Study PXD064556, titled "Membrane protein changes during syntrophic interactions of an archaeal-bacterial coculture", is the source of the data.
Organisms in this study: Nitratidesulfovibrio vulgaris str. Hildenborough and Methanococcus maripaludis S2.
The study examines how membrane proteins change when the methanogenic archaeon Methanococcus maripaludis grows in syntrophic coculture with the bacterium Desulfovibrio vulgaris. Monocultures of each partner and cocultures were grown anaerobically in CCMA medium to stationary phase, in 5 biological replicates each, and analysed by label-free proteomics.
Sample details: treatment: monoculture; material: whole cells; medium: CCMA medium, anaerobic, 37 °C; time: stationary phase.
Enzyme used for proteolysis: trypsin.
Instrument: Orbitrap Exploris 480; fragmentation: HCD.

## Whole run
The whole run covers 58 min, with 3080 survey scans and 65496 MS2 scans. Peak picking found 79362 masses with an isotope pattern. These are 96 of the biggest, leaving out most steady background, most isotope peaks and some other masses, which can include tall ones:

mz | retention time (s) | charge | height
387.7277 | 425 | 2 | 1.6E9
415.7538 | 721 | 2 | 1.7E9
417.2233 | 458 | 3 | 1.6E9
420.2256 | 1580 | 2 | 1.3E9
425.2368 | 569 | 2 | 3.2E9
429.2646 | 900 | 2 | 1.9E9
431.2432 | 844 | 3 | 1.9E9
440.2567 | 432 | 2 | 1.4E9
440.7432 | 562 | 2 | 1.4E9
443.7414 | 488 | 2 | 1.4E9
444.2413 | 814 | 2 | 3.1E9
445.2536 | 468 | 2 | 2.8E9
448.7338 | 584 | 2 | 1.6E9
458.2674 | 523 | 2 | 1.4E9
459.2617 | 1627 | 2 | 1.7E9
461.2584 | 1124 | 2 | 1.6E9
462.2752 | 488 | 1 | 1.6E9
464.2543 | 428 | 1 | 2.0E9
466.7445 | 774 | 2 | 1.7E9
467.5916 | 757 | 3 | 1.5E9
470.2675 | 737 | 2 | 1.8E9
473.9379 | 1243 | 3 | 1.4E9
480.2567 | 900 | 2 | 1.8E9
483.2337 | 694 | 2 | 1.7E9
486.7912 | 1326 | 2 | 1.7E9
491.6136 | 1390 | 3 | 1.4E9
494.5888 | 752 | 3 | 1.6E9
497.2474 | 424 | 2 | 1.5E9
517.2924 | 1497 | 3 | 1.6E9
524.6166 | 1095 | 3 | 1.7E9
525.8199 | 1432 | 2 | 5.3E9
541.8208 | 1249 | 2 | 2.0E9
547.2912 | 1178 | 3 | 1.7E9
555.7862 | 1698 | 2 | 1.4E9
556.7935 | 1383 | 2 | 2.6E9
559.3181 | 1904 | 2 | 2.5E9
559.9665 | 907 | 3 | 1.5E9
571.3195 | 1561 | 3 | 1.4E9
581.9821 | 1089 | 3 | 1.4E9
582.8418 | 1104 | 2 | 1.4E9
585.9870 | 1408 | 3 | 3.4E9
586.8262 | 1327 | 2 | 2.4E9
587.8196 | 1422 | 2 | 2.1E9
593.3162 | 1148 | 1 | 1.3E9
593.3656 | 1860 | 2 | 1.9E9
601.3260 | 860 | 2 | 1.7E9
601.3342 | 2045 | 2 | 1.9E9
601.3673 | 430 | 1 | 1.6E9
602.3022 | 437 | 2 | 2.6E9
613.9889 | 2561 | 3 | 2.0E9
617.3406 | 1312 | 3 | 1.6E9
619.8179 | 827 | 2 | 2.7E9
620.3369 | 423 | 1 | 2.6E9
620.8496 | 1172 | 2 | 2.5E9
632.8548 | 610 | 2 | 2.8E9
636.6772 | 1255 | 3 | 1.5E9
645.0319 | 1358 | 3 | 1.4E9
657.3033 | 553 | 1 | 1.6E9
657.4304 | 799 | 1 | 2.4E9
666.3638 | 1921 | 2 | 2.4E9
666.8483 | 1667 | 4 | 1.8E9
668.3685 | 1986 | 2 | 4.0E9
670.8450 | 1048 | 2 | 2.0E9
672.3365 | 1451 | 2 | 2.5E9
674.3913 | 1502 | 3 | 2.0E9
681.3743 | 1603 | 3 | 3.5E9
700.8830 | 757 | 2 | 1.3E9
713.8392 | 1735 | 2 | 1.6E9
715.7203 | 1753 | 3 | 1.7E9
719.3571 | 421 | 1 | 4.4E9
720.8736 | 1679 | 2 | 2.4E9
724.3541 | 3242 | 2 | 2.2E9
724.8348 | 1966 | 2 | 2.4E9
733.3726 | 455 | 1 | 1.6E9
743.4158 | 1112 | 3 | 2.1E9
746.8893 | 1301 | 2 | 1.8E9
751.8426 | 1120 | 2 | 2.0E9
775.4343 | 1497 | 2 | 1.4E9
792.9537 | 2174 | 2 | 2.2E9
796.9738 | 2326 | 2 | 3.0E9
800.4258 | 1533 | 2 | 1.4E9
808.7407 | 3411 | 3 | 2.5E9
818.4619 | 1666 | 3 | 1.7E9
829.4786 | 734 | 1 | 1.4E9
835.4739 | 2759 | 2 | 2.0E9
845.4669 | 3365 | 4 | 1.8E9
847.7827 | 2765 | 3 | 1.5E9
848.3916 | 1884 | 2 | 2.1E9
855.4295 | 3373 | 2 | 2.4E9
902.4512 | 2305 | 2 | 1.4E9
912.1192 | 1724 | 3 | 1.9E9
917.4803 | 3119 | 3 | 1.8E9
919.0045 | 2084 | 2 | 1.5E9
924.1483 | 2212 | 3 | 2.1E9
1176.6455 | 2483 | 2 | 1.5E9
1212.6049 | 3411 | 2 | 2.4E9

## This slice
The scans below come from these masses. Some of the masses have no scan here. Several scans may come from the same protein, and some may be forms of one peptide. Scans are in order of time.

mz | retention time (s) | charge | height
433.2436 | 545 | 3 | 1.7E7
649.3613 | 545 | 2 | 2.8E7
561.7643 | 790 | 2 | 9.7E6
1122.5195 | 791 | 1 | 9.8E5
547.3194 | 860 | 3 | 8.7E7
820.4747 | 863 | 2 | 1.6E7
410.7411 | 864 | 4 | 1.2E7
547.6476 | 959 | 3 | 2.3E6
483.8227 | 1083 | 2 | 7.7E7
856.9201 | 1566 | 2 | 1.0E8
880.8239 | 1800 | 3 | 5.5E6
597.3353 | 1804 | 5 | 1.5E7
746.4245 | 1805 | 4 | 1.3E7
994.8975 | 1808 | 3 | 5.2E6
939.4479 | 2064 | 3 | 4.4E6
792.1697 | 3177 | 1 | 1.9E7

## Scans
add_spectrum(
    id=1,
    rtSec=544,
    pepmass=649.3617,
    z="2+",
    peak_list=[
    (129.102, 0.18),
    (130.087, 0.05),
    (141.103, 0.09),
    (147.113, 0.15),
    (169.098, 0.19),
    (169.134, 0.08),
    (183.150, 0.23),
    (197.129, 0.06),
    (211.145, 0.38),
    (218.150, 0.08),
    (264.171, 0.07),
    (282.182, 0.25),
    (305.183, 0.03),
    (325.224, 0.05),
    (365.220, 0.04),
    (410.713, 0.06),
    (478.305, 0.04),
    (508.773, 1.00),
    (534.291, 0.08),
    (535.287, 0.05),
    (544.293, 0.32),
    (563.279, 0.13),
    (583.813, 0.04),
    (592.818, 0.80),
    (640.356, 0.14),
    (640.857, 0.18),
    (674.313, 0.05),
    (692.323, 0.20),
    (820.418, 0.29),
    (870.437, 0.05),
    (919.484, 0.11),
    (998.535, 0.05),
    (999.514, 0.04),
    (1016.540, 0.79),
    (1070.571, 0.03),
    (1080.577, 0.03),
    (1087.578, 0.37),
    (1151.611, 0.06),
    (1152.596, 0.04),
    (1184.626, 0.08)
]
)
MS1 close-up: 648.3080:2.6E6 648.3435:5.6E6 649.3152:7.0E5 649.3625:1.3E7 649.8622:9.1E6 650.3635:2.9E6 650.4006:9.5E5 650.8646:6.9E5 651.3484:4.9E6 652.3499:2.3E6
Candidate: LPAPVKEGNSSAK (0.99)
Source protein: Heat shock protein Hsp20 (hsp20, Q6LZE5)
Identified fragments:
147.113: y1
218.150: y2
305.183: y3
563.279: y6
692.323: y7
820.418: y8
410.713: y8^2
919.484: y9
1016.540: y10
508.773: y10^2
1087.578: y11
544.293: y11^2
1184.626: y12
592.818: y12^2
211.145: b2
282.182: b3
478.305: b5
1080.577: b11
1151.611: b12
129.102: y1-H2O
130.087: y1-NH3
674.313: y7-H2O
998.535: y10-H2O
999.514: y10-NH3
535.287: y11-H2O^2
583.813: y12-H2O^2
264.171: b3-H2O
183.150: a2
640.356: parent-H2O^2
141.103: int(PA-CO)
169.098: int(PA)
169.134: int(PV-CO)
197.129: int(PV)
325.224: int(PVK)
365.220: int(PAPV)
640.857: parent-H2O^2+i

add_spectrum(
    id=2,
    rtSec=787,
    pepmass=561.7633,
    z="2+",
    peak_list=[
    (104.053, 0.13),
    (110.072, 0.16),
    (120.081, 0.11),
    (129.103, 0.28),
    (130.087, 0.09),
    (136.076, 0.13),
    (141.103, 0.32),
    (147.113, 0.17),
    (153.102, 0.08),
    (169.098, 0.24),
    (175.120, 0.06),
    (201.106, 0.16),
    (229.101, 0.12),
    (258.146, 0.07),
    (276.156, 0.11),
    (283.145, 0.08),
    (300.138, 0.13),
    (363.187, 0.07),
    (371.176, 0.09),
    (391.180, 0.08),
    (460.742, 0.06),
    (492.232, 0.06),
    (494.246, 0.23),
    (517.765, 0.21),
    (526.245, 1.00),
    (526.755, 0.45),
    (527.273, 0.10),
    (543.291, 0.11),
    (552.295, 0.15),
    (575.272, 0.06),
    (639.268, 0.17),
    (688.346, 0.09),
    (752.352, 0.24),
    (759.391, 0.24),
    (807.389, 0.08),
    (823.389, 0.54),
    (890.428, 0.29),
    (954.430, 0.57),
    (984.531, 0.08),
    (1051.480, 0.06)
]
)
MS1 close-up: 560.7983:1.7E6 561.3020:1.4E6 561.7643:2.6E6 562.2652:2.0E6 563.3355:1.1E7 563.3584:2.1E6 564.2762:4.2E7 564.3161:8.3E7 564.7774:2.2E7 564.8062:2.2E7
Candidate: APMAIM[Oxidation]ESEK (0.99)
Source protein: Heat shock protein Hsp20 (hsp20, Q6LZE5)
Identified fragments:
147.113: y1
276.156: y2
363.187: y3
492.232: y4
639.268: y5
752.352: y6
823.389: y7
954.430: y8
1051.480: y9
526.245: y9^2
169.098: b2
300.138: b3
371.176: b4
129.103: y1-H2O
130.087: y1-NH3
258.146: y2-H2O
575.272: y5-CH4SO
759.391: y7-CH4SO
890.428: y8-CH4SO
494.246: y9-CH4SO^2
141.103: a2
201.106: int(PM-CO)
229.101: int(PM)
104.053: immonium M

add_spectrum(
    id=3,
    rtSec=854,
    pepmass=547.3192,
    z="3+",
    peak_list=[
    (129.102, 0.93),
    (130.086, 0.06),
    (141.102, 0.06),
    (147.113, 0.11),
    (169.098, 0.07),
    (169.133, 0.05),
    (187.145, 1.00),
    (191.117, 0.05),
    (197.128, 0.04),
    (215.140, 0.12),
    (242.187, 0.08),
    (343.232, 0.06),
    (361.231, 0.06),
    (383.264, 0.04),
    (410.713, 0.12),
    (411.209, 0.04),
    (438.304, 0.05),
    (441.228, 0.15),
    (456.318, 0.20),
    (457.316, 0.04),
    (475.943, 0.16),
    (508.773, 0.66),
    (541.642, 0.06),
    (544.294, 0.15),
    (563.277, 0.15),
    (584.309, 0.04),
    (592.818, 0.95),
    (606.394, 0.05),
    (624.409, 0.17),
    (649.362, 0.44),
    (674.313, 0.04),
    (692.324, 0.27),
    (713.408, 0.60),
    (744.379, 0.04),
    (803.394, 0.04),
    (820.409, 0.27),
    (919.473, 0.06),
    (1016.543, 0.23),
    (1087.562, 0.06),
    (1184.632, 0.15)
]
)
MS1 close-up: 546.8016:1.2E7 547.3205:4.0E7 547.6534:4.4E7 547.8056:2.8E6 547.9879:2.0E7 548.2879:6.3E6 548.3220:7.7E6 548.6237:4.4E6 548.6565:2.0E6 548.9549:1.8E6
Compared with scan 1, this peptide measures about 342.23 Da heavier. Recurring here: that scan's y8^2, y9, y10, y10^2, y11, y11^2, y12 and y12^2. Moved by the same mass: that scan's b3 to 624.409 (b6 here).
Candidate: TIKLPAPVKEGNSSAK (0.99)
Source protein: Heat shock protein Hsp20 (hsp20, Q6LZE5)
Identified fragments:
147.113: y1
563.277: y6
692.324: y7
820.409: y8
410.713: y8^2
919.473: y9
1016.543: y10
508.773: y10^2
1087.562: y11
544.294: y11^2
1184.632: y12
592.818: y12^2
649.362: y13^2
713.408: y14^2
475.943: y14^3
215.140: b2
343.232: b3
456.318: b4
624.409: b6
361.231: b7^2
129.102: y1-H2O
130.086: y1-NH3
674.313: y7-H2O
803.394: y8-NH3
584.309: y12-NH3^2
197.128: b2-H2O
438.304: b4-H2O
606.394: b6-H2O
187.145: a2
541.642: parent-NH3^3
141.102: int(PA-CO)
169.098: int(PA)
242.187: int(IK)

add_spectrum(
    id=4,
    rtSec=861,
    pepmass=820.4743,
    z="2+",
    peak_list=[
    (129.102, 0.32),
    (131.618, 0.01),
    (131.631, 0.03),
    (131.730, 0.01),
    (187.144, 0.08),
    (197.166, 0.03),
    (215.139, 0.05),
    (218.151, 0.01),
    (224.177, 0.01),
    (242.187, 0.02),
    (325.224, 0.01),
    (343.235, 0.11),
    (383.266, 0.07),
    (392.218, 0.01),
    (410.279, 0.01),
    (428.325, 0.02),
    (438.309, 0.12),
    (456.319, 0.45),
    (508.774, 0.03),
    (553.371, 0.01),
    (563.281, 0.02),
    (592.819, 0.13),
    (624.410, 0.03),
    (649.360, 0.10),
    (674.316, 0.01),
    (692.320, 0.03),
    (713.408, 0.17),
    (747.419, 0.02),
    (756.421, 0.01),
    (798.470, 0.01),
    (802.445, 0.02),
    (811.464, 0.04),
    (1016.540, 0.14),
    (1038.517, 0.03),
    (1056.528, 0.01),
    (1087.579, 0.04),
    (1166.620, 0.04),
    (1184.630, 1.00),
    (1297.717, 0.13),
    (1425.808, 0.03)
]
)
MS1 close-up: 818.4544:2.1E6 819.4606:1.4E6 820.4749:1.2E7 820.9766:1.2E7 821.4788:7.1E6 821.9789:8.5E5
The same neutral mass as scan 3, at another charge and at about the same time. Recurring here: scan 3's y7, y10, y10^2, y11, y12, y12^2, y13^2 and y14^2.
Candidate: TIKLPAPVKEGNSSAK (0.99)
Source protein: Heat shock protein Hsp20 (hsp20, Q6LZE5)
Identified fragments:
218.151: y2
392.218: y4
563.281: y6
692.320: y7
1016.540: y10
508.774: y10^2
1087.579: y11
1184.630: y12
592.819: y12^2
1297.717: y13
649.360: y13^2
1425.808: y14
713.408: y14^2
215.139: b2
343.235: b3
456.319: b4
553.371: b5
624.410: b6
747.419: b15^2
129.102: y1-H2O
674.316: y7-H2O
1166.620: y12-H2O
325.224: b3-H2O
438.309: b4-H2O
187.144: a2
428.325: a4
811.464: parent-H2O^2
242.187: int(IK)
410.279: int(KLPA)

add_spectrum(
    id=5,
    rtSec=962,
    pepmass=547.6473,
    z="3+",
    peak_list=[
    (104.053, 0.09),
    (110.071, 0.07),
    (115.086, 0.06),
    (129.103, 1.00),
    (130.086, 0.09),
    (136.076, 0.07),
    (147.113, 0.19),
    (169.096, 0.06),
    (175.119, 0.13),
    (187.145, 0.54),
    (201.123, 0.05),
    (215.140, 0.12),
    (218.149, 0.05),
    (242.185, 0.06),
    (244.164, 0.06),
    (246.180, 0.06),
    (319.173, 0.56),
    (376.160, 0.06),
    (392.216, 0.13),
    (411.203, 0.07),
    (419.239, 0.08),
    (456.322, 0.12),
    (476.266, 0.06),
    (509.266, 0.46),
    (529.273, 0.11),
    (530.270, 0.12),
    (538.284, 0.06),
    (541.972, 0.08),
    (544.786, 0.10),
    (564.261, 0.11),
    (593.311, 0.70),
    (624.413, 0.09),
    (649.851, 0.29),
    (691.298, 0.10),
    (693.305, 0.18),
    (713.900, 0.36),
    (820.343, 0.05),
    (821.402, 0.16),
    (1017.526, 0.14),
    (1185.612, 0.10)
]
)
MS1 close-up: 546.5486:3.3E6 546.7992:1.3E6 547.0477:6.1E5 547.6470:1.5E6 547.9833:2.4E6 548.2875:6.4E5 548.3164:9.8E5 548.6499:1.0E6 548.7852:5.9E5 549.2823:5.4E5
Relative to scan 3, the neutral mass is about 0.98 Da heavier. The peaks in common include scan 3's b2, b4, b6 and y1. Shifted by that mass, divided by the ion's charge: that scan's y6 to 564.261, y7 to 693.305, y8 to 821.402, y8^2 to 411.203, y10 to 1017.526.
Candidate: TIKLPAPVKEGN[Deamidated]SSAK (0.98)
Source protein: Heat shock protein Hsp20 (hsp20, Q6LZE5)
Identified fragments:
147.113: y1
218.149: y2
392.216: y4
564.261: y6
693.305: y7
821.402: y8
411.203: y8^2
1017.526: y10
509.266: y10^2
544.786: y11^2
1185.612: y12
593.311: y12^2
649.851: y13^2
713.900: y14^2
476.266: y14^3
215.140: b2
456.322: b4
624.413: b6
129.103: y1-H2O
130.086: y1-NH3
201.123: y2-NH3
187.145: a2
541.972: parent-NH3^3
169.096: int(PA)
242.185: int(IK)

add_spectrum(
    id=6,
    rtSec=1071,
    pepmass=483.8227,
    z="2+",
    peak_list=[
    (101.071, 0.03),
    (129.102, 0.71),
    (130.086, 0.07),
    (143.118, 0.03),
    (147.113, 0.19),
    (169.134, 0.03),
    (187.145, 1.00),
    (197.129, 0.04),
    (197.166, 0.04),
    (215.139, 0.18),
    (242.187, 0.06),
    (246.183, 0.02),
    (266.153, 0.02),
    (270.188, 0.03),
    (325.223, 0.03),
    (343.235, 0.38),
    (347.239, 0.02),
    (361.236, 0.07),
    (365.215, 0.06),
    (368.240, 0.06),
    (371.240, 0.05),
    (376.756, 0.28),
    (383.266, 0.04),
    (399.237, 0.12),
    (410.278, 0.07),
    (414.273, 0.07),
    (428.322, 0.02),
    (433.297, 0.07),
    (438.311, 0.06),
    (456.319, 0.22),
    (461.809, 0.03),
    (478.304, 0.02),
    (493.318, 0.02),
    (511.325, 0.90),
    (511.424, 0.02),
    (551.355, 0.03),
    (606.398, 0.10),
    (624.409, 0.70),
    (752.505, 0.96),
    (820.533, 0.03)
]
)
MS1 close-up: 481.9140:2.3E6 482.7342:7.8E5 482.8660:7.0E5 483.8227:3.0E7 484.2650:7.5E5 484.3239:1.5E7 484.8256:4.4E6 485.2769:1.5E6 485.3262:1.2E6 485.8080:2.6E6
Compared with scan 4, this peptide measures about 673.30 Da lighter. The peaks in common include scan 4's b2, b3, b4 and b6. Moved by the same mass, divided by the ion's charge: scan 4's y11 to 414.273 (y4 here), y12 to 511.325 (y5 here), y14 to 752.505 (y7 here), y14^2 to 376.756 (y7^2 here).
Candidate: TIKLPAPVK (0.99)
Source protein: Heat shock protein Hsp20 (hsp20, Q6LZE5)
Identified fragments:
147.113: y1
246.183: y2
414.273: y4
511.325: y5
752.505: y7
376.756: y7^2
433.297: y8^2
215.139: b2
343.235: b3
456.319: b4
624.409: b6
361.236: b7^2
820.533: b8
129.102: y1-H2O
130.086: y1-NH3
368.240: y7-NH3^2
197.129: b2-H2O
325.223: b3-H2O
438.311: b4-H2O
606.398: b6-H2O
187.145: a2
428.322: a4
242.187: int(IK)
266.153: int(PAP)
410.278: int(KLPA)

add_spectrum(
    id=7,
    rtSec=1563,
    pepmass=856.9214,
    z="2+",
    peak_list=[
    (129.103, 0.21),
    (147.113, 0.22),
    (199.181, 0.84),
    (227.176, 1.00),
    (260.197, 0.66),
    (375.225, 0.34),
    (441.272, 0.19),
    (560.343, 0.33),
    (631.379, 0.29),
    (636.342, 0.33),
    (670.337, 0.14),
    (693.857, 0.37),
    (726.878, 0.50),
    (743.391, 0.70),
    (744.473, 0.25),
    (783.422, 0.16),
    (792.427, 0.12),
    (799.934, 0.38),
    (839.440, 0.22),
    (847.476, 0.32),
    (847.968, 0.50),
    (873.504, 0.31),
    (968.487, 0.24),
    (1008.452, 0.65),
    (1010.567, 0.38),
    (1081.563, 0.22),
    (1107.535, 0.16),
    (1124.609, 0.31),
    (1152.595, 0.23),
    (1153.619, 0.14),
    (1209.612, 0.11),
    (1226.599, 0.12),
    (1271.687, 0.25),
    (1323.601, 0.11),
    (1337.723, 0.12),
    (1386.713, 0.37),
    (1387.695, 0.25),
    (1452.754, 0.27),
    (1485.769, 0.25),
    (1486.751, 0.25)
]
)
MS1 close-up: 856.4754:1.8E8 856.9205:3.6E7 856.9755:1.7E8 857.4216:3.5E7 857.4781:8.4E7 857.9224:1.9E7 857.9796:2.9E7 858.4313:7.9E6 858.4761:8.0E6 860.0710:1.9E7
Candidate: IIYSEVPEDEEVYK (0.90)
Source protein: Heat shock protein Hsp20 (hsp20, Q6LZE5)
Identified fragments:
147.113: y1
1008.452: y8
1107.535: y9
1323.601: y11
227.176: b2
129.103: y1-H2O
199.181: a2
Probable co-eluting peptide: ILVDFNHELAGKDLK (2+, m/z 856.48): y2 260.197, y3 375.225, b4 441.272, y5 560.343, y6 631.379, b7 839.440, y8 873.504, b8 968.487, y9 1010.567, b9 1081.563, y10 1124.609, b12 1337.723, y12 1386.713, b13 1452.754, y13 1485.769

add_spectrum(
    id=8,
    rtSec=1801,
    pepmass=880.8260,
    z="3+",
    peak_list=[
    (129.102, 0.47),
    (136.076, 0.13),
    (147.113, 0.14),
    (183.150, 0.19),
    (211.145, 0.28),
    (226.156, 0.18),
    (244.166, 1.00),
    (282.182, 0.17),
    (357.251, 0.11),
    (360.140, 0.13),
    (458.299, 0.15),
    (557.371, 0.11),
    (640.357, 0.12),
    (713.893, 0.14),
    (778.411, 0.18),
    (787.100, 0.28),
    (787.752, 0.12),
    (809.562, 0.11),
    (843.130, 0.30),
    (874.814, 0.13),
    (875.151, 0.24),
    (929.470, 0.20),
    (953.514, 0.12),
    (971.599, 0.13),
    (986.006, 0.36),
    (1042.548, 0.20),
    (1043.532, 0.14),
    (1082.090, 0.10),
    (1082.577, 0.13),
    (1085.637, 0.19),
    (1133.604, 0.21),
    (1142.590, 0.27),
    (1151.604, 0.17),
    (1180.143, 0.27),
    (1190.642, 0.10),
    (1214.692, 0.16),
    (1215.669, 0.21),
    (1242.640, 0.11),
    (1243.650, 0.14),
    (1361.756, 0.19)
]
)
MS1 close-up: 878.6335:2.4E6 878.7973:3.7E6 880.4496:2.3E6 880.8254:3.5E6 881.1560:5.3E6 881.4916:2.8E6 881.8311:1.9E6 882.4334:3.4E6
Relative to scan 1, this peptide measures about 1342.75 Da heavier. Shared peaks include scan 1's b2, b3, b12 and y1. Moved by the same mass, divided by the ion's charge: scan 1's y8^2 to 1082.090 (y20^2 here), y10^2 to 1180.143 (y22^2 here), y11^2 to 1215.669 (y23^2 here).
Candidate: LPAPVKEGNSSAKFENGMLIVTLPK (0.99)
Source protein: Heat shock protein Hsp20 (hsp20, Q6LZE5)
Identified fragments:
147.113: y1
244.166: y2
357.251: y3
458.299: y4
557.371: y5
971.599: y9
1085.637: y10
1214.692: y11
1361.756: y12
953.514: y18^2
1082.090: y20^2
1180.143: y22^2
787.100: y22^3
1215.669: y23^2
843.130: y24^3
211.145: b2
282.182: b3
1151.604: b12
640.357: b13^2
713.893: b14^2
778.411: b15^2
929.470: b18^2
986.006: b19^2
1042.548: b20^2
129.102: y1-H2O
226.156: y2-H2O
1133.604: b12-H2O
1190.642: b23-NH3^2
183.150: a2
874.814: parent-H2O^3
875.151: parent-NH3^3

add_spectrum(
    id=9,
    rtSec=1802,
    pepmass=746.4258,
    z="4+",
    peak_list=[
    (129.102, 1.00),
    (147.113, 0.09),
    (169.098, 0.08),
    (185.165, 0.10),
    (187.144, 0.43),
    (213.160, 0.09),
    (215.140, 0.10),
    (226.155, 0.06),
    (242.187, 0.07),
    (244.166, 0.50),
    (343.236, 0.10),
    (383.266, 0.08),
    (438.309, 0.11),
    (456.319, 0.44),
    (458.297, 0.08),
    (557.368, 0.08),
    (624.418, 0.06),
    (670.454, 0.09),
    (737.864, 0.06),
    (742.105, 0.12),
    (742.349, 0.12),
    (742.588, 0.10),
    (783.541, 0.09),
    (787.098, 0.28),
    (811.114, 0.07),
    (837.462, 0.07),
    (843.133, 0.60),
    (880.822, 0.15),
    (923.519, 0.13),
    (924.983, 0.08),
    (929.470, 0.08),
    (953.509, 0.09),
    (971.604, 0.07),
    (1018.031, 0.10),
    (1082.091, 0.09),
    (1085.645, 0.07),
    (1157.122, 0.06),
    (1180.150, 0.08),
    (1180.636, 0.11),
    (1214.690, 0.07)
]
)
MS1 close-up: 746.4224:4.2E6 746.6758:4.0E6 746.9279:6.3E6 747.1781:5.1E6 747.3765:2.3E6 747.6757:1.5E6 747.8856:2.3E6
Against scan 8, the neutral mass is about 342.22 Da heavier. Shared peaks include that scan's y9, y10, y11, y18^2, y20^2, y22^2, y22^3 and y24^3. Shifted by that mass, divided by the ion's charge: scan 8's b19^2 to 1157.122 (b22^2 here).
Candidate: TIKLPAPVKEGNSSAKFENGMLIVTLPK (0.99)
Source protein: Heat shock protein Hsp20 (hsp20, Q6LZE5)
Identified fragments:
147.113: y1
244.166: y2
458.297: y4
557.368: y5
670.454: y6
783.541: y7
971.604: y9
1085.645: y10
1214.690: y11
953.509: y18^2
1018.031: y19^2
1082.091: y20^2
1180.150: y22^2
787.098: y22^3
843.133: y24^3
880.822: y25^3
923.519: y26^3
215.140: b2
343.236: b3
456.319: b4
624.418: b6
1157.122: b22^2
129.102: y1-H2O
226.155: y2-H2O
383.266: y7-H2O^2
438.309: b4-H2O
187.144: a2
169.098: int(PA)
185.165: int(IV-CO)
213.160: int(IV)
242.187: int(IK)

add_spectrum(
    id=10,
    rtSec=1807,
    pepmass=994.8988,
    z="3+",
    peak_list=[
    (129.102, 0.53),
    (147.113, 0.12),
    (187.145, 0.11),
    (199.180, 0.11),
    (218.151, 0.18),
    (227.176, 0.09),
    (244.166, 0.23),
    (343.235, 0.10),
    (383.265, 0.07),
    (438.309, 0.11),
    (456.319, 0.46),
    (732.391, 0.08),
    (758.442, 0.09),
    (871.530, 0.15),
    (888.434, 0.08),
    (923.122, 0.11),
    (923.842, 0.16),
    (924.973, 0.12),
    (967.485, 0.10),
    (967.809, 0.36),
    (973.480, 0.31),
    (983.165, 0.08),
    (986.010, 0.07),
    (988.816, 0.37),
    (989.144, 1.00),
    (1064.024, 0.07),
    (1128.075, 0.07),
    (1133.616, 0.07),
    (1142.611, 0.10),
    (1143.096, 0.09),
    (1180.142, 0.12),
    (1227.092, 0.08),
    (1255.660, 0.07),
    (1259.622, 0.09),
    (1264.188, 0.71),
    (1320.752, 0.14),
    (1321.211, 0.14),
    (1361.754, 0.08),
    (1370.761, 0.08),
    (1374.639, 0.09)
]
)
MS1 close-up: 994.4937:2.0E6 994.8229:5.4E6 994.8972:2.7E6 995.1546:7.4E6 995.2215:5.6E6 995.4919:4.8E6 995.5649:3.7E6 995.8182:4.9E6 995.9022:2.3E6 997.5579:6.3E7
The same neutral mass as scan 9, in a different charge state and at about the same time. Recurring here: scan 9's b3, b4, y1, y2 and y22^2.
Candidate: TIKLPAPVKEGNSSAKFENGMLIVTLPK (0.60); else anything else (0.40)
Source protein: Heat shock protein Hsp20 (hsp20, Q6LZE5), if the peptide is right
Identified fragments:
147.113: y1
244.166: y2
1361.754: y12
1180.142: y22^2
1264.188: y24^2
343.235: b3
456.319: b4
129.102: y1-H2O
383.265: y7-H2O^2
438.309: b4-H2O
187.145: a2

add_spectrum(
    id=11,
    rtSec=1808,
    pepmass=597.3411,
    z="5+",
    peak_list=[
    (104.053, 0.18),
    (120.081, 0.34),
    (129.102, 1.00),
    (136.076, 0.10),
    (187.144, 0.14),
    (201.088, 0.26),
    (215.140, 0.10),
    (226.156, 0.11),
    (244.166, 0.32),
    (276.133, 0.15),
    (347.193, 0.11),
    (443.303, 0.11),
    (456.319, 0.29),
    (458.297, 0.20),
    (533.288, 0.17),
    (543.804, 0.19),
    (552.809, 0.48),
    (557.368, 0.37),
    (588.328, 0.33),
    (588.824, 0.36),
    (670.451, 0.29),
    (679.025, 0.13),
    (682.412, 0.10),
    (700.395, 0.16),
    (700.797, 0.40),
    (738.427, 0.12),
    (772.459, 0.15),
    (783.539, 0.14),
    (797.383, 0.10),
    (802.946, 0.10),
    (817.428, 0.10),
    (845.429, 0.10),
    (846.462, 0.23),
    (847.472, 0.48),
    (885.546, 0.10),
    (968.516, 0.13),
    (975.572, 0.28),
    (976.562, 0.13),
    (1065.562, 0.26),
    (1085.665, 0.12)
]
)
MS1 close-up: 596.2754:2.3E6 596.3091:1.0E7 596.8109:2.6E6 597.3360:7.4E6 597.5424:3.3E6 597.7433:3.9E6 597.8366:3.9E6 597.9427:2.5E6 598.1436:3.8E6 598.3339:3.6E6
Same neutral mass as scan 9, at another charge and at about the same time. Recurring here: scan 9's b2, b4, y2, y4, y5, y6 and y7.
Candidate: TIKLPAPVKEGNSSAKFENGMLIVTLPK (0.90)
Source protein: Heat shock protein Hsp20 (hsp20, Q6LZE5)
Identified fragments:
244.166: y2
458.297: y4
557.368: y5
670.451: y6
783.539: y7
679.025: y19^3
215.140: b2
456.319: b4
129.102: y1-H2O
226.156: y2-H2O
187.144: a2
104.053: immonium M
120.081: immonium F

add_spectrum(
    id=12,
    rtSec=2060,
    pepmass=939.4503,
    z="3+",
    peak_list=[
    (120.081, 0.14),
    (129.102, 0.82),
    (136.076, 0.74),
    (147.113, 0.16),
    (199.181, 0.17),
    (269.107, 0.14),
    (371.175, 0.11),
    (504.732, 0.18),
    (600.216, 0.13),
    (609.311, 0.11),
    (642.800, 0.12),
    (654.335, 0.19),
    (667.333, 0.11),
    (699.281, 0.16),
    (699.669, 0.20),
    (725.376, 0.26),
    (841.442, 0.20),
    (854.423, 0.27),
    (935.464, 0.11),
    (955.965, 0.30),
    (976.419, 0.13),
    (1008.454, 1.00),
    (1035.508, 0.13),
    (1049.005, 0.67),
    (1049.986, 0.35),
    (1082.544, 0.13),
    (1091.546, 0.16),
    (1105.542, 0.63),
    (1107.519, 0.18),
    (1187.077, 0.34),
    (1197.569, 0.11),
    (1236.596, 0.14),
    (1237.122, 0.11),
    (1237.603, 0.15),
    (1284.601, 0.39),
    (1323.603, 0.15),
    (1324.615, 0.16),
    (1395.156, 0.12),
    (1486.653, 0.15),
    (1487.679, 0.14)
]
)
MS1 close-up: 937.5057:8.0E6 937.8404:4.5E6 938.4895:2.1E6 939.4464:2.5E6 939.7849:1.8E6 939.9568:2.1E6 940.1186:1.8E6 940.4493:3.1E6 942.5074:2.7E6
Relative to scan 7, the neutral mass is about 1103.50 Da heavier. Recurring here: that scan's y1, y8, y9 and y11.
Candidate: APMAIM[Oxidation]ESEKIIYSEVPEDEEVYK (0.85); else anything else (0.15)
Source protein: Heat shock protein Hsp20 (hsp20, Q6LZE5)
Identified fragments:
147.113: y1
667.333: y5
1008.454: y8
504.732: y8^2
1107.519: y9
1323.603: y11
1486.653: y12
1324.615: y22^2
371.175: b4
976.419: b9
609.311: b11^2
129.102: y1-H2O
600.216: int(PEDEE)
699.281: int(PEDEEV)
136.076: immonium Y

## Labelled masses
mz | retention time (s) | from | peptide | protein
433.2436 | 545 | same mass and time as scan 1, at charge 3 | LPAPVKEGNSSAK | hsp20
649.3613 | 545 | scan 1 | LPAPVKEGNSSAK | hsp20
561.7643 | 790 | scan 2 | APMAIM[Oxidation]ESEK | hsp20
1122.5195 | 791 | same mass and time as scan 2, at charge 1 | APMAIM[Oxidation]ESEK | hsp20
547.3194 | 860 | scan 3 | TIKLPAPVKEGNSSAK | hsp20
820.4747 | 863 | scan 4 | TIKLPAPVKEGNSSAK | hsp20
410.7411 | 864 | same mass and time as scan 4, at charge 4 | TIKLPAPVKEGNSSAK | hsp20
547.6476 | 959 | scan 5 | TIKLPAPVKEGN[Deamidated]SSAK | hsp20
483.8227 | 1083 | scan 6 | TIKLPAPVK | hsp20
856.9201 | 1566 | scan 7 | IIYSEVPEDEEVYK | hsp20
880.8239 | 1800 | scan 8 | LPAPVKEGNSSAKFENGMLIVTLPK | hsp20
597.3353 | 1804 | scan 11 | TIKLPAPVKEGNSSAKFENGMLIVTLPK | hsp20
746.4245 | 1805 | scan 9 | TIKLPAPVKEGNSSAKFENGMLIVTLPK | hsp20
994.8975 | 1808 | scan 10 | TIKLPAPVKEGNSSAKFENGMLIVTLPK (uncertain) | hsp20, if the peptide is right
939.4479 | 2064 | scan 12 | APMAIM[Oxidation]ESEKIIYSEVPEDEEVYK | hsp20
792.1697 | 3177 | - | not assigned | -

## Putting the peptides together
- Scans 1, 2, 3, 4, 5, 6, 7, 8, 9, 11 and 12: 8 peptides of Heat shock protein Hsp20 (hsp20, Q6LZE5). These scans cover residues 91-142 of its 154 residues. Scan 10 may belong here too.